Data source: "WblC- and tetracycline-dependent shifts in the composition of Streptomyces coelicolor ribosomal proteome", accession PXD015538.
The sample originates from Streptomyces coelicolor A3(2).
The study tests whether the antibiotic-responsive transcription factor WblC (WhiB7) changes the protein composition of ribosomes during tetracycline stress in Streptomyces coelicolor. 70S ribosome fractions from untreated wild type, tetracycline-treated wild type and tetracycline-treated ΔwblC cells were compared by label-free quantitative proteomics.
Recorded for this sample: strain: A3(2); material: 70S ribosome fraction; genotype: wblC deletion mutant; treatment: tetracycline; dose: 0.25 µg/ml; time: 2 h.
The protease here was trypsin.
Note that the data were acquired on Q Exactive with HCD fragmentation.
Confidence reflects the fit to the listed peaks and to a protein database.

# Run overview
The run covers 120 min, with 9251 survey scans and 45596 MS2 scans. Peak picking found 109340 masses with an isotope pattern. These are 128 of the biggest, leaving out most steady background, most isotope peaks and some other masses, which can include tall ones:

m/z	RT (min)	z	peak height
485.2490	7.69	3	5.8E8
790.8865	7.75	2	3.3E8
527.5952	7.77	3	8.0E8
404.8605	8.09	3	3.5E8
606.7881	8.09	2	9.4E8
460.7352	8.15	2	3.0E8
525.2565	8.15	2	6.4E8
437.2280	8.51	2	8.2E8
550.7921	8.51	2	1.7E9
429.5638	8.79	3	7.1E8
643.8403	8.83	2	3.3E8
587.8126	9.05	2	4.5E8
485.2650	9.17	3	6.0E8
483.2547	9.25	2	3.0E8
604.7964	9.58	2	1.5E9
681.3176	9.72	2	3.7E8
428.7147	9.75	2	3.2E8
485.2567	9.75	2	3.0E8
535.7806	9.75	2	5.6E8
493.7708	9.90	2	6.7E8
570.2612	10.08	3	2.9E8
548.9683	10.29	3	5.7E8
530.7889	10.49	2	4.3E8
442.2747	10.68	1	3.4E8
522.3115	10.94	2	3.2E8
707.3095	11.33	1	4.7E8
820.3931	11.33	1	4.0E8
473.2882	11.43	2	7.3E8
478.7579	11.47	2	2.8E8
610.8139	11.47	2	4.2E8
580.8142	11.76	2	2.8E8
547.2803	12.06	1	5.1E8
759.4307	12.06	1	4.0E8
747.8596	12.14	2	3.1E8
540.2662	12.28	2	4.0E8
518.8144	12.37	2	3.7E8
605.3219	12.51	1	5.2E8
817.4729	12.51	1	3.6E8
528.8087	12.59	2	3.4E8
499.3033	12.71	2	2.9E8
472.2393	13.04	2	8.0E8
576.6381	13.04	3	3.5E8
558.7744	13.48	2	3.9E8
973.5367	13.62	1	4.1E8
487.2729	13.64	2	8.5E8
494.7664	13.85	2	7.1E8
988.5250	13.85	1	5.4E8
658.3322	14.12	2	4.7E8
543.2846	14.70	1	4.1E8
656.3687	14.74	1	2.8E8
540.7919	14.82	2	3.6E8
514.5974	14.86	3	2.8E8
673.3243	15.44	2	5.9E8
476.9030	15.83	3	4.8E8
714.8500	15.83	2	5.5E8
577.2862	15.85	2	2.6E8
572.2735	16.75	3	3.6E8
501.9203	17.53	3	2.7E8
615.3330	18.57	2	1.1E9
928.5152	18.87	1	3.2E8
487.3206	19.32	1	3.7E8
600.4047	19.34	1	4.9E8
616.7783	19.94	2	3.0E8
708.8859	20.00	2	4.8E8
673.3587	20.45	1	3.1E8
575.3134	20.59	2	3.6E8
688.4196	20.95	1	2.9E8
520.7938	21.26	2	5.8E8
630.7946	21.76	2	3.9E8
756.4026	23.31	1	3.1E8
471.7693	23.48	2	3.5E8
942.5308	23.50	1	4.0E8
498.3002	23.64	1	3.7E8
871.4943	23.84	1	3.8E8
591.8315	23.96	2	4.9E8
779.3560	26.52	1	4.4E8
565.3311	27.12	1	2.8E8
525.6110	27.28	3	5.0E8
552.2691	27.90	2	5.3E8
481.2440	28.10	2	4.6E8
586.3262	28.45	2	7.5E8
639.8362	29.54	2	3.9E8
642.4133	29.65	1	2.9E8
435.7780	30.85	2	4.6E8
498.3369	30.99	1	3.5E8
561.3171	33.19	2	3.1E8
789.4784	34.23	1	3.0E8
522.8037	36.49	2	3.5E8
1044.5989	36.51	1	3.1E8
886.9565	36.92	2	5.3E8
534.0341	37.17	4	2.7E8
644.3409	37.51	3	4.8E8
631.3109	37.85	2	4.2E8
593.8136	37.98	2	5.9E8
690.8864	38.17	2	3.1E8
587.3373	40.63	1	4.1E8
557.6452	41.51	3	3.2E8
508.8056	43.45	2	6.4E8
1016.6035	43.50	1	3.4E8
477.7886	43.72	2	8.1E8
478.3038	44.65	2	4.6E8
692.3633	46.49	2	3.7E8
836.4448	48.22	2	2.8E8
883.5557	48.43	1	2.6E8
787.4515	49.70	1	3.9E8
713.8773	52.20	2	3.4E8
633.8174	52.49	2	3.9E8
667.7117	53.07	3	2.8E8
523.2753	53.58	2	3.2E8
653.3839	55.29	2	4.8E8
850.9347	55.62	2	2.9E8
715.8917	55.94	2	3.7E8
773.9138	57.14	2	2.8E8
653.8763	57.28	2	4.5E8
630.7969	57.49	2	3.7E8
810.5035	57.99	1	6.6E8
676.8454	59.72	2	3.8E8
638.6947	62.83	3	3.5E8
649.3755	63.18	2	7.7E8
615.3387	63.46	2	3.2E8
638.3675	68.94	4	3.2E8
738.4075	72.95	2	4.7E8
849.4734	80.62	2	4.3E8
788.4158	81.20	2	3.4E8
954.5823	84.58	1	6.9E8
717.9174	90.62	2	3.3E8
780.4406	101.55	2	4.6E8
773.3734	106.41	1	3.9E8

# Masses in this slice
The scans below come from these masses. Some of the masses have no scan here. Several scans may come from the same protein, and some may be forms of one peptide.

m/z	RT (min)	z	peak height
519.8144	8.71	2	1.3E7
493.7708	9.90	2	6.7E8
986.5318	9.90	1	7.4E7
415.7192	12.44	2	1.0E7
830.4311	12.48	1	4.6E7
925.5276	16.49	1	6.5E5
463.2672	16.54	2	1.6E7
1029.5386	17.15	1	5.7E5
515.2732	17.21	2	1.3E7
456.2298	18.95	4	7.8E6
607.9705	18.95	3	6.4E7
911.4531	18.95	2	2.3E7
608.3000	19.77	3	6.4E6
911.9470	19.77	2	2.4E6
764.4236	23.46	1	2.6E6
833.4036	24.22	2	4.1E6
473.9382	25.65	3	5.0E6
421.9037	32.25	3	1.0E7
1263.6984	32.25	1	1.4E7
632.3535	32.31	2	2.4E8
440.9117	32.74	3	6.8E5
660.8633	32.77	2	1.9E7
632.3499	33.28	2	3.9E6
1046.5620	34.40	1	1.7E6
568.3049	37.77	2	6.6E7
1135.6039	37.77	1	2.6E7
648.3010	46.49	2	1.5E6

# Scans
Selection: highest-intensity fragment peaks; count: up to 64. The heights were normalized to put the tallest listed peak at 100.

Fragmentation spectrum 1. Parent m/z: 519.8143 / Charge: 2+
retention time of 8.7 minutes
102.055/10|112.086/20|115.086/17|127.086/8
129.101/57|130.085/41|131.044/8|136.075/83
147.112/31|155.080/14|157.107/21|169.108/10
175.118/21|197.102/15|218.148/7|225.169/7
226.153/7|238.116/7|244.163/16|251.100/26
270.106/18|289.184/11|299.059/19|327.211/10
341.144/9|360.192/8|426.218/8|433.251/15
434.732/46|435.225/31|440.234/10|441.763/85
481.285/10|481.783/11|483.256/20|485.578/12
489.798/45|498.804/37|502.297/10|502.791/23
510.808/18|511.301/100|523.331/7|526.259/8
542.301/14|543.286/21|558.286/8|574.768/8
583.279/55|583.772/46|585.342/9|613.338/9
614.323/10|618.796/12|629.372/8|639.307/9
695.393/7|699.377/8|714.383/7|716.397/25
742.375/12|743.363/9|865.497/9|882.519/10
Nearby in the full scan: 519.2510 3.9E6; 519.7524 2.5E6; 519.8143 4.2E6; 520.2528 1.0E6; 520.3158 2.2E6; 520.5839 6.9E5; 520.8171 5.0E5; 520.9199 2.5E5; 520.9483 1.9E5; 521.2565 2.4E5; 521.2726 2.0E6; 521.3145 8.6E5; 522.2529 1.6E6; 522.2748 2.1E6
Candidate sequences:
1. RGLPVRGQR, probability 95%
Peak identities:
ion	m/z
precursor-NH3²⁺	511.301
y8²⁺	441.763
y1-H2O	157.107
y1	175.118
imm R-NH3	112.086
precursor-H2O²⁺	510.808
b2-NH3	197.102
y8-NH3²⁺	433.251
b3	327.211
y8	882.519
y8-NH3	865.497
y3	360.192
b5	523.331
y6-NH3	695.393

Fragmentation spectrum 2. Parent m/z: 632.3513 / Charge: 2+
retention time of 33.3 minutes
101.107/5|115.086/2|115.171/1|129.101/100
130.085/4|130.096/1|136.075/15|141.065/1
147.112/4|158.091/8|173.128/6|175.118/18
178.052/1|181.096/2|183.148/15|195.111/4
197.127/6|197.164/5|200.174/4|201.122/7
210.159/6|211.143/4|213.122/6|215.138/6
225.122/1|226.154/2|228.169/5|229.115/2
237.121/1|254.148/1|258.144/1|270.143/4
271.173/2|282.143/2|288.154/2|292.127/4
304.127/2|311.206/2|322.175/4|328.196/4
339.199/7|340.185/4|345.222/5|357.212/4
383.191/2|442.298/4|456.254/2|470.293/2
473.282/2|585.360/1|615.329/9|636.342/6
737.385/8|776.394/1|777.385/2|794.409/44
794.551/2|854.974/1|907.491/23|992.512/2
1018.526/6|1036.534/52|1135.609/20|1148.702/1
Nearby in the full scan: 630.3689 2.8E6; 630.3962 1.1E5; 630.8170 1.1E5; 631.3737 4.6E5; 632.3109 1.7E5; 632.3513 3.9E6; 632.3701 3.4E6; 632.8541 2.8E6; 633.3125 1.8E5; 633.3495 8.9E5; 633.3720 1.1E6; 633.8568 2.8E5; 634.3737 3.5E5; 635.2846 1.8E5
Candidate sequences:
1. KVEIGTYQGLR, probability 99%
Peak identities:
ion	m/z
y9	1036.534
y7	794.409
y8	907.491
y10	1135.609
y1	175.118
imm Y	136.075
y1-NH3	158.091
y6	737.385
int(VE-CO)	201.122
b3-H2O	339.199
y9-H2O	1018.526
b2-H2O	210.159
y5	636.342
b2	228.169
a1	101.107
y3	345.222
b3	357.212
b3-NH3	340.185
b2-NH3	211.143
y3-NH3	328.196
a4	442.298
a2	200.174
int(YQ)	292.127
y4	473.282
y4-NH3	456.254
int(VE)	229.115
y2-NH3	271.173
y7-NH3	777.385
b4	470.293
y7-H2O	776.394

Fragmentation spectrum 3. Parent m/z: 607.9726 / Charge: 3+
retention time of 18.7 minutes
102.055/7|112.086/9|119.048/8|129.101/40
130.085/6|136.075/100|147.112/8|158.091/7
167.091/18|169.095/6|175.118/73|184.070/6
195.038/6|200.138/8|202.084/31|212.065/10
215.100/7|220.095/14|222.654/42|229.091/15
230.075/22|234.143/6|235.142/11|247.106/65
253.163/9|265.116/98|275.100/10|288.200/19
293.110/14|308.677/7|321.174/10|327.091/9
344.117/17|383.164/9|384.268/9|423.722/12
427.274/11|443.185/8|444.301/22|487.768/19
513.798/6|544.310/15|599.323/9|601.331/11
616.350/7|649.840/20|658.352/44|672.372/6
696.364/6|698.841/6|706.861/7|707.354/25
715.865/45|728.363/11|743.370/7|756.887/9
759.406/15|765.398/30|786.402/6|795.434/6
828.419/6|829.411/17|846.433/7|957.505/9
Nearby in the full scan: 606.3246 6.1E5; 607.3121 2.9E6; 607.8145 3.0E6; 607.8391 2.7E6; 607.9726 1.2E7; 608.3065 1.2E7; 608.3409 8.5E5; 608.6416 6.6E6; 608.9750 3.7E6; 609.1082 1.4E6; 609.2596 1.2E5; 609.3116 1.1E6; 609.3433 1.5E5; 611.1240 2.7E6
Candidate sequences:
1. EYVDNNIKTEGDLRR, probability 99%
Peak identities:
ion	m/z
imm Y	136.075
a2	265.116
y1	175.118
y12²⁺	715.865
y11²⁺	658.352
y3²⁺	222.654
y13²⁺	765.398
y12-NH3²⁺	707.354
y3	444.301
int(DN)	230.075
y11-NH3²⁺	649.840
y8²⁺	487.768
y7-NH3	829.411
int(DNN)	344.117
int(NN)	229.091
y9²⁺	544.310
b2	293.110
y7²⁺	423.722
y3-NH3	427.274
y10²⁺	601.331
y6-NH3	728.363
b2-H2O	275.100
y13-NH3²⁺	756.887
y8-NH3	957.505
imm R-NH3	112.086
y5-NH3	599.323
int(VDNN)	443.185
a1	102.055
int(VD)	215.100
y12-H2O²⁺	706.861
y5²⁺	308.677
y5	616.350
y1-NH3	158.091
y7	846.433
y7-H2O	828.419

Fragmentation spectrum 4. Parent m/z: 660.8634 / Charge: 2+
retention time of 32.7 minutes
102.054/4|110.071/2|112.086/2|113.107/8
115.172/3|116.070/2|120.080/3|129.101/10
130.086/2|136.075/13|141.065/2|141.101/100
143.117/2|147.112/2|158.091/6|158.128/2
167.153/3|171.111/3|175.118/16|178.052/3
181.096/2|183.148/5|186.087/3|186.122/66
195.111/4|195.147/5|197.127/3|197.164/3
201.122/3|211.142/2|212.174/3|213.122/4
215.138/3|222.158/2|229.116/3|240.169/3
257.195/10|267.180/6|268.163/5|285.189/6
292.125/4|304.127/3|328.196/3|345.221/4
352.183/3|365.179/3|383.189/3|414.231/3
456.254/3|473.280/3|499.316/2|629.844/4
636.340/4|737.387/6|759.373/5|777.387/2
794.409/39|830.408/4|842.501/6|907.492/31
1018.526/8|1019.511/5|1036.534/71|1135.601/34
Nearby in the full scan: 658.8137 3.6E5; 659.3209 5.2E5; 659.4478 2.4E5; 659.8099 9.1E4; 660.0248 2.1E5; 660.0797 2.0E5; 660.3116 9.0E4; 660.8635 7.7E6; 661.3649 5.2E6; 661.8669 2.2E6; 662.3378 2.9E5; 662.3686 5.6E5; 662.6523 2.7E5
Against scan 2, this peptide measures about 57.02 Da heavier. Recurring here: that scan's y3, y4, y5, y6, y7, y8, y9 and y10. Shifted by that mass: that scan's b2 to 285.189, b3 to 414.231.
Candidate sequences:
1. (+57.02)-KVEIGTYQGLR, probability 50%
2. K(+57.02)VEIGTYQGLR, probability 40%
The doubt is over which residue is modified.
Peak identities, assuming the first:
ion	m/z
y9	1036.534
b1	186.122
y7	794.409
y10	1135.601
y8	907.492
y1	175.118
imm Y	136.075
a2	257.195
y9-H2O	1018.526
b2	285.189
y1-NH3	158.091
y6	737.387
b2-H2O	267.180
b2-NH3	268.163
y9-NH3	1019.511
y3	345.221
imm E	102.054
y5	636.340
int(YQ)	292.125
int(IG)	171.111
y4	473.280
int(VE-CO)	201.122
int(VE)	229.116
b3	414.231
int(QG)	186.087
y4-NH3	456.254
y3-NH3	328.196
imm R-NH3	112.086
y7-NH3	777.387
int(IG-CO)	143.117
a1	158.128

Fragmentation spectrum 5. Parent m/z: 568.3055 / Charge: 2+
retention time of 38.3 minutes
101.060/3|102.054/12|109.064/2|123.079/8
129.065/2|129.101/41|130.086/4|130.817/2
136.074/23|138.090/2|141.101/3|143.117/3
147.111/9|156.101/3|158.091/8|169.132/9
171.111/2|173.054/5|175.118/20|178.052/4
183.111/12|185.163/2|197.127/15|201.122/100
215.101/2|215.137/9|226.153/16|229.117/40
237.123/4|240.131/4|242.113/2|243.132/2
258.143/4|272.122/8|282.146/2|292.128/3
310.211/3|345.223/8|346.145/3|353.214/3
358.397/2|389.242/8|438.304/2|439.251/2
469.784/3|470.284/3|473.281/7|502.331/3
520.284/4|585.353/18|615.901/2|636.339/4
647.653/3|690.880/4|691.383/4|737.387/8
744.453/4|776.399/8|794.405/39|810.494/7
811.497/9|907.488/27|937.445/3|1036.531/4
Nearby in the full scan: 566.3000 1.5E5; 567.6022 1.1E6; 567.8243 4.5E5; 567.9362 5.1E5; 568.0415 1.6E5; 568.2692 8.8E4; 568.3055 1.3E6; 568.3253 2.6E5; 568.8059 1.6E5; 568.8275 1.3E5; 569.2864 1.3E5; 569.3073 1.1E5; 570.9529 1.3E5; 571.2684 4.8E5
Compared with scan 2, this peptide measures about 128.09 Da lighter. Shared peaks include scan 2's y1, y3, y4, y5, y6, y7, y8 and y9. Shifted by that mass: scan 2's b3 to 229.117 (b2 here).
Candidate sequences:
1. VEIGTYQGLR, probability 99%
Peak identities:
ion	m/z
a2	201.122
b2	229.117
y7	794.405
y8	907.488
imm Y	136.074
y1	175.118
imm E	102.054
int(EI-CO)	215.137
y6	737.387
y3	345.223
y7-H2O	776.399
y1-NH3	158.091
y4	473.281
y5	636.339
y9	1036.531
int(IG-CO)	143.117
int(YQ)	292.128
int(IG)	171.111
int(EI)	243.132

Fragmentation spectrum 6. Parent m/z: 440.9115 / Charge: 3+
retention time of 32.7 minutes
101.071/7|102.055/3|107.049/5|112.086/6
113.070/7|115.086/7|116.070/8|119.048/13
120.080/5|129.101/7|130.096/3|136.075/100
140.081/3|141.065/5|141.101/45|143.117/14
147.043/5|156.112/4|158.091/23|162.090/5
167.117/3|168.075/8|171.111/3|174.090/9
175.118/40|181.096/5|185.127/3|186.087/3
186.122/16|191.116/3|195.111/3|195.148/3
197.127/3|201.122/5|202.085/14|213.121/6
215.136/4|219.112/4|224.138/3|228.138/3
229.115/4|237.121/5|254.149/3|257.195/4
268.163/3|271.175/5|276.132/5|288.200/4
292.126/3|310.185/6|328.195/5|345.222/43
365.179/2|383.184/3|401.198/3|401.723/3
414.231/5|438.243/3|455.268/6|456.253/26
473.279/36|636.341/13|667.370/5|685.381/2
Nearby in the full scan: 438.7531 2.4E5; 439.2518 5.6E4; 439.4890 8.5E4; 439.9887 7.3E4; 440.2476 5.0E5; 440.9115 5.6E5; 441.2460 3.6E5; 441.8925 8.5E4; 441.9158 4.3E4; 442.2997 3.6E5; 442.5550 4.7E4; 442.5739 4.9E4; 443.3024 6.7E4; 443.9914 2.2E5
Relative to scan 2, the neutral mass is about 57.02 Da heavier. The peaks in common include scan 2's y1, y3, y4 and y5. Moved by the same mass: scan 2's b3 to 414.231.
Candidate sequences:
1. (+57.02)-KVEIGTYQGLR, probability 70%
2. K(+57.02)VEIGTYQGLR, probability 20%
The doubt is over which residue is modified.
Peak identities, assuming the first:
ion	m/z
imm Y	136.075
y3	345.222
y1	175.118
y4	473.279
y4-NH3	456.253
y1-NH3	158.091
b1	186.122
int(IG-CO)	143.117
y5	636.341
imm Q	101.071
y4-H2O	455.268
imm R-NH3	112.086
b6-H2O	667.370
y2-NH3	271.175
int(VE-CO)	201.122
b3	414.231
y3-NH3	328.195
y2	288.200
a2	257.195
int(VE)	229.115
int(YQ)	292.126
int(IG)	171.111
int(QG)	186.087
int(EIGT)	401.198
b2-NH3	268.163
imm E	102.055
b6	685.381

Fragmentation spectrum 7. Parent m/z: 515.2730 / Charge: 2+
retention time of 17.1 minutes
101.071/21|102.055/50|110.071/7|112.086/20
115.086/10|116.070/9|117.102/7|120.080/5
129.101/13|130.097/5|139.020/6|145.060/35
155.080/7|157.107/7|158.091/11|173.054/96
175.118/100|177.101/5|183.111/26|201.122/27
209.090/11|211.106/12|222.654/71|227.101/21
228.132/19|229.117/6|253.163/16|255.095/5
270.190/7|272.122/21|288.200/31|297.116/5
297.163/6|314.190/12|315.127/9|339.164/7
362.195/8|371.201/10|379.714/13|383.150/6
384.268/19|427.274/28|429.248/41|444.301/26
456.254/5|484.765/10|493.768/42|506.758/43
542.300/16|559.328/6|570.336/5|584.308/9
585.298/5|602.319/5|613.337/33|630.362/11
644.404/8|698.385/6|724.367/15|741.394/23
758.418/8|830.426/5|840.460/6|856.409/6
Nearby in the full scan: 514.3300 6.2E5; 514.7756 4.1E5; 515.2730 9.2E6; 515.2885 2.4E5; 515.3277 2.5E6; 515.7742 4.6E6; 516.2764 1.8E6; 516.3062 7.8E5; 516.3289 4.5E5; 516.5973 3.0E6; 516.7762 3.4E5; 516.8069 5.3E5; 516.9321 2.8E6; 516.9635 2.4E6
Candidate sequences:
1. (+43.01)-EVQADIRR, probability 90%
Peak identities:
ion	m/z
y1	175.118
b1	173.054
imm E	102.055
precursor-NH3²⁺	506.758
y7²⁺	429.248
a1	145.060
y5-NH3	613.337
y3-NH3	427.274
int(DI-CO)	201.122
y3	444.301
y6-NH3	741.394
imm Q	101.071
b2	272.122
imm R-NH3	112.086
int(VQ)	228.132
y4-NH3	542.300
y6²⁺	379.714
y2-NH3	314.190
y1-NH3	158.091
y5	630.362
y6-NH3²⁺	371.201
int(QAD)	315.127
y6	758.418
int(IR)	270.190
y1-H2O	157.107
y7-NH3	840.460
y4	559.328
b3-NH3	383.150
int(DI)	229.117
int(ADIR)	456.254

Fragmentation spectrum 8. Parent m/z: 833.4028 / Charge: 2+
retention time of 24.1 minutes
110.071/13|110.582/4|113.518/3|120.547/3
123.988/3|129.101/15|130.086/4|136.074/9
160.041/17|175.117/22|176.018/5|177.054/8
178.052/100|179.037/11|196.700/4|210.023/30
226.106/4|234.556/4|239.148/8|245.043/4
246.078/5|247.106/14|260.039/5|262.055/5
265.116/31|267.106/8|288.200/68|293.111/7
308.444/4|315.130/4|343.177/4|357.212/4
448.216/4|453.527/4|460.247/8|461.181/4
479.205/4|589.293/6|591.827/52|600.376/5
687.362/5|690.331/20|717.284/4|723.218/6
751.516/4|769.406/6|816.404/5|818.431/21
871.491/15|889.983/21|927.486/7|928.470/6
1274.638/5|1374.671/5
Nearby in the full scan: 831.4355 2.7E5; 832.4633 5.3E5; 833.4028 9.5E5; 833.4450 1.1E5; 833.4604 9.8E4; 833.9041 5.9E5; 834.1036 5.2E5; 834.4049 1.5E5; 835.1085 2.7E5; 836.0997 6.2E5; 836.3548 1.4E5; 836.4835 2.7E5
Relative to scan 3, the neutral mass is about 156.10 Da lighter. The peaks in common include that scan's b2 and y1. Moved by the same mass: that scan's y3 to 288.200 (y2 here), y5 to 460.247 (y4 here), y7 to 690.331 (y6 here).
Candidate sequences:
1. EYVDNNIKTEGDLR, probability 99%
Peak identities:
ion	m/z
y2	288.200
a2	265.116
y1	175.117
y7	818.431
y6	690.331
imm Y	136.074
y4	460.247
b2	293.111
y5	589.293
b6-H2O	717.284

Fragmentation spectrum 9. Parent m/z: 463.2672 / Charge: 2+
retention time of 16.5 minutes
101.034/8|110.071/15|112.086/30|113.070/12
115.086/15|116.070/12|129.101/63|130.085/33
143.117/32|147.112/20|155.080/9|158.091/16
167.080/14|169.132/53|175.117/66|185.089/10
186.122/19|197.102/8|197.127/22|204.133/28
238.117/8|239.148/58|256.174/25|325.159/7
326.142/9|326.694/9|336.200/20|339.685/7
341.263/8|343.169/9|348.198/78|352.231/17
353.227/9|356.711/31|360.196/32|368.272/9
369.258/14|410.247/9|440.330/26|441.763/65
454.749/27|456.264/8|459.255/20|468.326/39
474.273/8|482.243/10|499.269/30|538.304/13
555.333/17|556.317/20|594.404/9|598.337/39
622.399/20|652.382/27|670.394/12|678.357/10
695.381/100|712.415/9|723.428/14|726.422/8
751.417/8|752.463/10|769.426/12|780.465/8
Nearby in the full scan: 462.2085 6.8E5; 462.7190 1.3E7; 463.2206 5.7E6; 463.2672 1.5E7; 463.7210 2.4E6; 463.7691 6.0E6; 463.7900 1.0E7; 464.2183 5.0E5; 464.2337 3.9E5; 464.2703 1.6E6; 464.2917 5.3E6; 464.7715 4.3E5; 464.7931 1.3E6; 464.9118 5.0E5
Candidate sequences:
1. (+43.01)-GLPVRGQR, probability 90%
Peak identities:
ion	m/z
y6-NH3²⁺	348.198
y1	175.117
y5-NH3	598.337
y3	360.196
y6²⁺	356.711
imm R-NH3	112.086
y4-NH3	499.269
precursor-NH3²⁺	454.749
a2	186.122
y1-NH3	158.091
int(PVRGQ)	538.304
y3-NH3	343.169
int(PVR)	353.227
y6	712.415
int(PVRG)	410.247
b7	751.417
b1	101.034

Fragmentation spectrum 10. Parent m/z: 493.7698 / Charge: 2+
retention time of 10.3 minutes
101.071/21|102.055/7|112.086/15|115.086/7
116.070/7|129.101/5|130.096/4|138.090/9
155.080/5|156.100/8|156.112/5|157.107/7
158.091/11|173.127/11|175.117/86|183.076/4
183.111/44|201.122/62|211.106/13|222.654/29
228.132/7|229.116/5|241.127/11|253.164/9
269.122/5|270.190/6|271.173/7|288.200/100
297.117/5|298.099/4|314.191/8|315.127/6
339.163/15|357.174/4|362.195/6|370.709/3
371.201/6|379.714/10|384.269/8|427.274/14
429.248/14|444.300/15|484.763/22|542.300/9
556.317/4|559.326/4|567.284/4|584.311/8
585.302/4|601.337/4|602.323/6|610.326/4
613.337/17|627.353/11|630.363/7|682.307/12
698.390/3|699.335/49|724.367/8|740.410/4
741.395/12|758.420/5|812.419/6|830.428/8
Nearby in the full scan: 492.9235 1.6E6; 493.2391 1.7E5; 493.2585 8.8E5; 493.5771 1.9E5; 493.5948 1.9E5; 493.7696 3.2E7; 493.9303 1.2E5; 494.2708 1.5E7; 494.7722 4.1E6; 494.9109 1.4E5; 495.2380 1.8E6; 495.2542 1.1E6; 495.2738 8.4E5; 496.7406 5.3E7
Compared with scan 7, this peptide measures about 43.01 Da lighter. Shared peaks include scan 7's y1, y3, y4, y5, y6, y6²⁺ and y7²⁺. Shifted by that mass: that scan's b2 to 229.116.
Candidate sequences:
1. EVQADIRR, probability 90%
Peak identities:
ion	m/z
y1	175.117
a2	201.122
precursor-H2O²⁺	484.763
imm Q	101.071
y5-NH3	613.337
imm R-NH3	112.086
b3-H2O	339.163
y3	444.300
y3-NH3	427.274
y7²⁺	429.248
b2-H2O	211.106
y6-NH3	741.395
y1-NH3	158.091
y6²⁺	379.714
y4-NH3	542.300
y2-NH3	314.191
y1-H2O	157.107
a1	102.055
int(VQ)	228.132
y5	630.363
int(QAD)	315.127
y6-NH3²⁺	371.201
b7	812.419
int(IR)	270.190
b2	229.116
y6	758.420
b3	357.174
y4	559.326
y6-H2O	740.410
y6-H2O²⁺	370.709

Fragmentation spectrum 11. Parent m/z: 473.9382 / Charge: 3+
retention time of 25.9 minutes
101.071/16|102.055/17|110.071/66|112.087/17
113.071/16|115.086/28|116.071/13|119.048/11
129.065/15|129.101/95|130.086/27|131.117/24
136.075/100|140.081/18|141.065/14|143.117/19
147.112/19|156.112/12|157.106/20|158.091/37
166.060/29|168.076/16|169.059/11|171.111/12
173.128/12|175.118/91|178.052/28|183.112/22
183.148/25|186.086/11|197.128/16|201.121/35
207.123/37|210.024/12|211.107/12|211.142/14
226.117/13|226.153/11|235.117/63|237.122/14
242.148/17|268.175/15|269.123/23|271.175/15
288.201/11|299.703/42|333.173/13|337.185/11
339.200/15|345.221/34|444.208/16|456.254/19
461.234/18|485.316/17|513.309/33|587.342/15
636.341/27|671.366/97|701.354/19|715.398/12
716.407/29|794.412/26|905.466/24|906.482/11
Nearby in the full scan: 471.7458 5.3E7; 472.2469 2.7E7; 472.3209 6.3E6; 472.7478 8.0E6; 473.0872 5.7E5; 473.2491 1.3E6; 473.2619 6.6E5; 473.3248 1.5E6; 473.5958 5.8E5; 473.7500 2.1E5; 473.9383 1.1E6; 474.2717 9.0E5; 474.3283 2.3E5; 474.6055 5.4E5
Relative to scan 2, this peptide measures about 156.10 Da heavier. The peaks in common include scan 2's y1, y3, y5 and y7. Moved by the same mass: that scan's b3 to 513.309 (b4 here).
Candidate sequences:
1. RKVEIGTYQGLR, probability 99%
Peak identities:
ion	m/z
imm Y	136.075
y1	175.118
y1-NH3	158.091
y3	345.221
b4	513.309
y5	636.341
y7	794.412
y1-H2O	157.106
y4-NH3	456.254
a4	485.316
imm R-NH3	112.087
imm E	102.055
imm Q	101.071
y2-NH3	271.175
b2-NH3	268.175
y2	288.201

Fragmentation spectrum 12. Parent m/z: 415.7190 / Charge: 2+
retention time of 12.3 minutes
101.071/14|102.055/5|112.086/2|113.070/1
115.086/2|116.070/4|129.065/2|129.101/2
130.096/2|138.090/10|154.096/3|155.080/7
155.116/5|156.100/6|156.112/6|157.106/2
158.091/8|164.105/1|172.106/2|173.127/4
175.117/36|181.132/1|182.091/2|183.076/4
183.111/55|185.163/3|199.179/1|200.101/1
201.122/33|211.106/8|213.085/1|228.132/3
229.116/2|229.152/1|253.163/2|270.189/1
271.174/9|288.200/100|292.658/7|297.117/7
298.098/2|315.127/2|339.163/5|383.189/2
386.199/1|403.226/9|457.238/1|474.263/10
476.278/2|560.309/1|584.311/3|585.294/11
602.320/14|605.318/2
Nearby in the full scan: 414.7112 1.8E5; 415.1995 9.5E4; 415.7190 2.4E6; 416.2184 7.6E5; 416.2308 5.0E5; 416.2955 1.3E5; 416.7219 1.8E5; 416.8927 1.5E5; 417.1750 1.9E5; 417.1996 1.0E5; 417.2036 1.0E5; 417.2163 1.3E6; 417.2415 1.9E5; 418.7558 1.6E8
Against scan 10, this peptide measures about 156.10 Da lighter. The peaks in common include that scan's b2 and y1. Moved by the same mass: scan 10's y3 to 288.200 (y2 here), y4 to 403.226 (y3 here), y5 to 474.263 (y4 here), y6 to 602.320 (y5 here).
Candidate sequences:
1. EVQADIR, probability 99%
Peak identities:
ion	m/z
y2	288.200
y1	175.117
a2	201.122
y5	602.320
imm Q	101.071
y5-NH3	585.294
y4	474.263
y3	403.226
y2-NH3	271.174
y1-NH3	158.091
b2-H2O	211.106
y5-H2O²⁺	292.658
b3-H2O	339.163
a1	102.055
y5-H2O	584.311
int(VQ)	228.132
imm R-NH3	112.086
b2	229.116
int(QAD)	315.127
y1-H2O	157.106
int(QA-CO)	172.106
int(QA)	200.101
y3-NH3	386.199
y4-NH3	457.238
y2-H2O	270.189

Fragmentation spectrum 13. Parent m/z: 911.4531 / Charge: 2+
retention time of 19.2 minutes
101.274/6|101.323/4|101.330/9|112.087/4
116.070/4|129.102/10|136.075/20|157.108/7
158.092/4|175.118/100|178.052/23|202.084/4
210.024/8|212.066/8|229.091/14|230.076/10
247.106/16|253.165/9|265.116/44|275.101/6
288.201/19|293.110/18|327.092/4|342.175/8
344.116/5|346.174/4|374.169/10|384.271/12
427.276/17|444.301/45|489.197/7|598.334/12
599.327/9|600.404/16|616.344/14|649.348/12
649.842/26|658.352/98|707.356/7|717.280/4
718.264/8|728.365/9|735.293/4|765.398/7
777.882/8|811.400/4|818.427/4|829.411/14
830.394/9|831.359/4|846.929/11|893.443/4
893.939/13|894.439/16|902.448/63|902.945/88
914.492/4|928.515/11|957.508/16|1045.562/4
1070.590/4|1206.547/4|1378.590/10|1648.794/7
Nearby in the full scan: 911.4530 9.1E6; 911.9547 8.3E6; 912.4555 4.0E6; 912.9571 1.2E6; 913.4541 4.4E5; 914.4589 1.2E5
Same neutral mass as scan 3, in a different charge state and at about the same time. Recurring here: that scan's b2, y1, y3, y5, y11²⁺ and y13²⁺.
Candidate sequences:
1. EYVDNNIKTEGDLRR, probability 99%
Peak identities:
ion	m/z
y1	175.118
y11²⁺	658.352
precursor-NH3²⁺	902.945
precursor-H2O²⁺	902.448
y3	444.301
a2	265.116
y11-NH3²⁺	649.842
imm Y	136.075
b2	293.110
y3-NH3	427.276
y8-NH3	957.508
y5	616.344
int(NN)	229.091
y7-NH3	829.411
y5-H2O	598.334
y11-H2O²⁺	649.348
y14²⁺	846.929
b3-H2O	374.169
int(DN)	230.076
b12	1378.590
y6-NH3	728.365
int(NNI)	342.175
b6-NH3	718.264
y1-H2O	157.108
b4-H2O	489.197
y13²⁺	765.398
y12-NH3²⁺	707.356
b2-H2O	275.101
int(DNN)	344.116
imm R-NH3	112.087
b10	1206.547
y1-NH3	158.092
b6	735.293
b6-H2O	717.280
y9-NH3	1070.590

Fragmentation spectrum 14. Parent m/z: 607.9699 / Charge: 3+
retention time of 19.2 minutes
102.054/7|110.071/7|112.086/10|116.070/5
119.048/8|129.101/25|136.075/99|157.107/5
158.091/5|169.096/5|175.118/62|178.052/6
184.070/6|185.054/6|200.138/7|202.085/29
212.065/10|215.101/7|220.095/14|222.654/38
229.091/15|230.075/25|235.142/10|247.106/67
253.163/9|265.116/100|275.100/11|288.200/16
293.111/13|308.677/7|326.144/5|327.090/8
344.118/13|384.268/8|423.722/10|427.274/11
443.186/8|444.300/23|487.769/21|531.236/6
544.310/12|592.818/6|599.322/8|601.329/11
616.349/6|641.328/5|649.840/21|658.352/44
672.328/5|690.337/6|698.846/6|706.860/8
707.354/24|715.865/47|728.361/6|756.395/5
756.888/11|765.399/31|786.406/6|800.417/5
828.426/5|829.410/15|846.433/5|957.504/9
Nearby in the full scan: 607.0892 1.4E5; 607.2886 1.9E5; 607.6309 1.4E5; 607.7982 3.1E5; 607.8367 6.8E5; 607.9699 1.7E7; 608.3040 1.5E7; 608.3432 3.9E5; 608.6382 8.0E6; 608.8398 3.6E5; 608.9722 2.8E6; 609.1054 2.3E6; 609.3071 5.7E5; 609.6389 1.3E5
Same neutral mass as scan 13, in a different charge state and at about the same time. The peaks in common include that scan's b2, y1, y3, y5, y11²⁺ and y13²⁺.
Candidate sequences:
1. EYVDNNIKTEGDLRR, probability 99%
Peak identities:
ion	m/z
a2	265.116
imm Y	136.075
y1	175.118
y12²⁺	715.865
y11²⁺	658.352
y3²⁺	222.654
y13²⁺	765.399
int(DN)	230.075
y12-NH3²⁺	707.354
y3	444.300
y11-NH3²⁺	649.840
y8²⁺	487.769
int(NN)	229.091
y7-NH3	829.410
b2	293.111
int(DNN)	344.118
y9²⁺	544.310
y13-NH3²⁺	756.888
y3-NH3	427.274
y10²⁺	601.329
b2-H2O	275.100
y7²⁺	423.722
imm R-NH3	112.086
y8-NH3	957.504
y12-H2O²⁺	706.860
y5-NH3	599.322
int(VDNN)	443.186
a1	102.054
y5²⁺	308.677
int(VD)	215.101
y6-NH3	728.361
y5	616.349
y10-NH3²⁺	592.818
y7-H2O	828.426
y1-H2O	157.107
y7	846.433
y1-NH3	158.091
y13-H2O²⁺	756.395

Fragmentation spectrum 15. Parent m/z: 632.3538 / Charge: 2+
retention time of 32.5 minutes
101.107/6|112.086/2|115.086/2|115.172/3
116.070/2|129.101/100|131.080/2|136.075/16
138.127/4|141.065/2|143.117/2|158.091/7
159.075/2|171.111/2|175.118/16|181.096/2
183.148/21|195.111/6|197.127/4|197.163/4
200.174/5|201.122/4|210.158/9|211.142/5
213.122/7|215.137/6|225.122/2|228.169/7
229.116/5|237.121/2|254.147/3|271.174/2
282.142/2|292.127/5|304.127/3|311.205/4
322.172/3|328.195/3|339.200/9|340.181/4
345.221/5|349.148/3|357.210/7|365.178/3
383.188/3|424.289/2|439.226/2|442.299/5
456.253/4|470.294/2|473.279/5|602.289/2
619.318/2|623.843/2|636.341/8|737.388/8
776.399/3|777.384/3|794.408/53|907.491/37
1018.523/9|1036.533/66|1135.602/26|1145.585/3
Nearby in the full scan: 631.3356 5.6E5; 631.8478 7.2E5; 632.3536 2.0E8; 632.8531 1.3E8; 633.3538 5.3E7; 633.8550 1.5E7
The same precursor as scan 2. Recurring here: scan 2's y3, y4, y5, y6, y7, y8, y9 and y10.
Candidate sequences:
1. KVEIGTYQGLR, probability 99%
Peak identities:
ion	m/z
y9	1036.533
y7	794.408
y8	907.491
y10	1135.602
y1	175.118
imm Y	136.075
y9-H2O	1018.523
b3-H2O	339.200
b2-H2O	210.158
y6	737.388
y5	636.341
b3	357.210
y1-NH3	158.091
b2	228.169
a1	101.107
b2-NH3	211.142
a2	200.174
y3	345.221
a4	442.299
int(YQ)	292.127
y4	473.279
int(VE)	229.116
y4-NH3	456.253
int(VE-CO)	201.122
b3-NH3	340.181
y7-NH3	777.384
y3-NH3	328.195
y7-H2O	776.399
int(YQG)	349.148
int(IG-CO)	143.117
b4	470.294
y2-NH3	271.174
y5-NH3	619.318
int(GT-CO)	131.080
precursor-NH3²⁺	623.843
int(IG)	171.111
int(GT)	159.075
imm R-NH3	112.086
int(GT-H2O)	141.065

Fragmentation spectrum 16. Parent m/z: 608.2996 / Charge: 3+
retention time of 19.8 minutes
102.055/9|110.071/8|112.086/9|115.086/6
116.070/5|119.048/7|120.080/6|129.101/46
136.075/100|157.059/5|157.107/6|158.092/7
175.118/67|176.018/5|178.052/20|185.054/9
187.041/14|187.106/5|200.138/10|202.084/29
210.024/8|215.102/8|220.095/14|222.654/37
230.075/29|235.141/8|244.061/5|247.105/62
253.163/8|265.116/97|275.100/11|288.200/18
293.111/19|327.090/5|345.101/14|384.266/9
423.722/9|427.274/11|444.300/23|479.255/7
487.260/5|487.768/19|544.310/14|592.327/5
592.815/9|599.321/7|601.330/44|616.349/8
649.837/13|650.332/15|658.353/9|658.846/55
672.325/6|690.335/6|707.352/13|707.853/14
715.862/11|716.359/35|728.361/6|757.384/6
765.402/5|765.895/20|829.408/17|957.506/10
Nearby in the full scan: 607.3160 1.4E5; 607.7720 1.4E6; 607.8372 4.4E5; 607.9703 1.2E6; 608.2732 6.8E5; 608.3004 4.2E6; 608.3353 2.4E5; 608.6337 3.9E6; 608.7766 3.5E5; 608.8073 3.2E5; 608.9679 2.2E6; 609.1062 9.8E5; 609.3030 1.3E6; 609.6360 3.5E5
Against scan 3, the neutral mass is about 0.98 Da heavier. The peaks in common include that scan's y1, y3, y3²⁺, y5, y7²⁺, y8²⁺, y9²⁺ and y10²⁺. Shifted by that mass, divided by the ion's charge: that scan's y11²⁺ to 658.846, y12²⁺ to 716.359, y13²⁺ to 765.895.
Candidate sequences:
1. EYVDN(+0.98)NIKTEGDLRR, probability 95%
Peak identities:
ion	m/z
imm Y	136.075
a2	265.116
y1	175.118
y11²⁺	658.846
y10²⁺	601.330
y3²⁺	222.654
y12²⁺	716.359
int(N(+0.98)N)	230.075
y3	444.300
y13²⁺	765.895
y8²⁺	487.768
b2	293.111
y7-NH3	829.408
y11-NH3²⁺	650.332
y9²⁺	544.310
int(DN(+0.98)N)	345.101
y12-H2O²⁺ M+1	707.853
y12-H2O²⁺	707.352
y11-H2O²⁺	649.837
y3-NH3	427.274
b2-H2O	275.100
y8-NH3	957.506
a1	102.055
y7²⁺	423.722
imm R-NH3	112.086
y10-NH3²⁺	592.815
y5	616.349
int(VD)	215.102
y1-NH3	158.092
y8-NH3²⁺	479.255
y5-NH3	599.321
y6-NH3	728.361
y13-NH3²⁺	757.384
y1-H2O	157.107
y10-H2O²⁺	592.327
int(VD-CO)	187.106

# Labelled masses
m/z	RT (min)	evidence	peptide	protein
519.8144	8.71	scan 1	RGLPVRGQR	rpsM
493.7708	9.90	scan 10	EVQADIRR	rpsM
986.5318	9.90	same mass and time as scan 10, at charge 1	EVQADIRR	rpsM
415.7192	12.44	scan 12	EVQADIR	rpsM
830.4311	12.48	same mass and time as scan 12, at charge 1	EVQADIR	rpsM
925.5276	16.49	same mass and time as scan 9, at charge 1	(+43.01)-GLPVRGQR	rpsM
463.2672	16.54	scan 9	(+43.01)-GLPVRGQR	rpsM
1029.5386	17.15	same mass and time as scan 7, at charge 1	(+43.01)-EVQADIRR	rpsM
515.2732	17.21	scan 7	(+43.01)-EVQADIRR	rpsM
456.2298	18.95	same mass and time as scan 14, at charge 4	EYVDNNIKTEGDLRR	rpsM
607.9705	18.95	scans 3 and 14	EYVDNNIKTEGDLRR	rpsM
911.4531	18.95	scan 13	EYVDNNIKTEGDLRR	rpsM
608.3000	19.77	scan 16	EYVDN(+0.98)NIKTEGDLRR	rpsM
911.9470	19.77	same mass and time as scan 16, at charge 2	EYVDN(+0.98)NIKTEGDLRR	rpsM
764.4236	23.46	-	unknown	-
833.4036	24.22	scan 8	EYVDNNIKTEGDLR	rpsM
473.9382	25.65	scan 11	RKVEIGTYQGLR	rpsM
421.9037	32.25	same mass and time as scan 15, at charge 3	KVEIGTYQGLR	rpsM
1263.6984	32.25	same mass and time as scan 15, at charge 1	KVEIGTYQGLR	rpsM
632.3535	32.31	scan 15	KVEIGTYQGLR	rpsM
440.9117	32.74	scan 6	(+57.02)-KVEIGTYQGLR (site uncertain)	rpsM
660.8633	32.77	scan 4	(+57.02)-KVEIGTYQGLR (site uncertain)	rpsM
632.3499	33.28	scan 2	KVEIGTYQGLR	rpsM
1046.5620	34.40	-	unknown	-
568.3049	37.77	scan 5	VEIGTYQGLR	rpsM
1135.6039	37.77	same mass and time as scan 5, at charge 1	VEIGTYQGLR	rpsM
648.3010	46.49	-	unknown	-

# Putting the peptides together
- Scans 1, 2, 3, 4, 5, 6, 7, 8, 9, 10, 11, 12, 13, 14, 15 and 16: 9 peptides of Small ribosomal subunit protein uS13 (rpsM, O86773). These scans cover residues 58-91 and 94-102 of its 126 residues.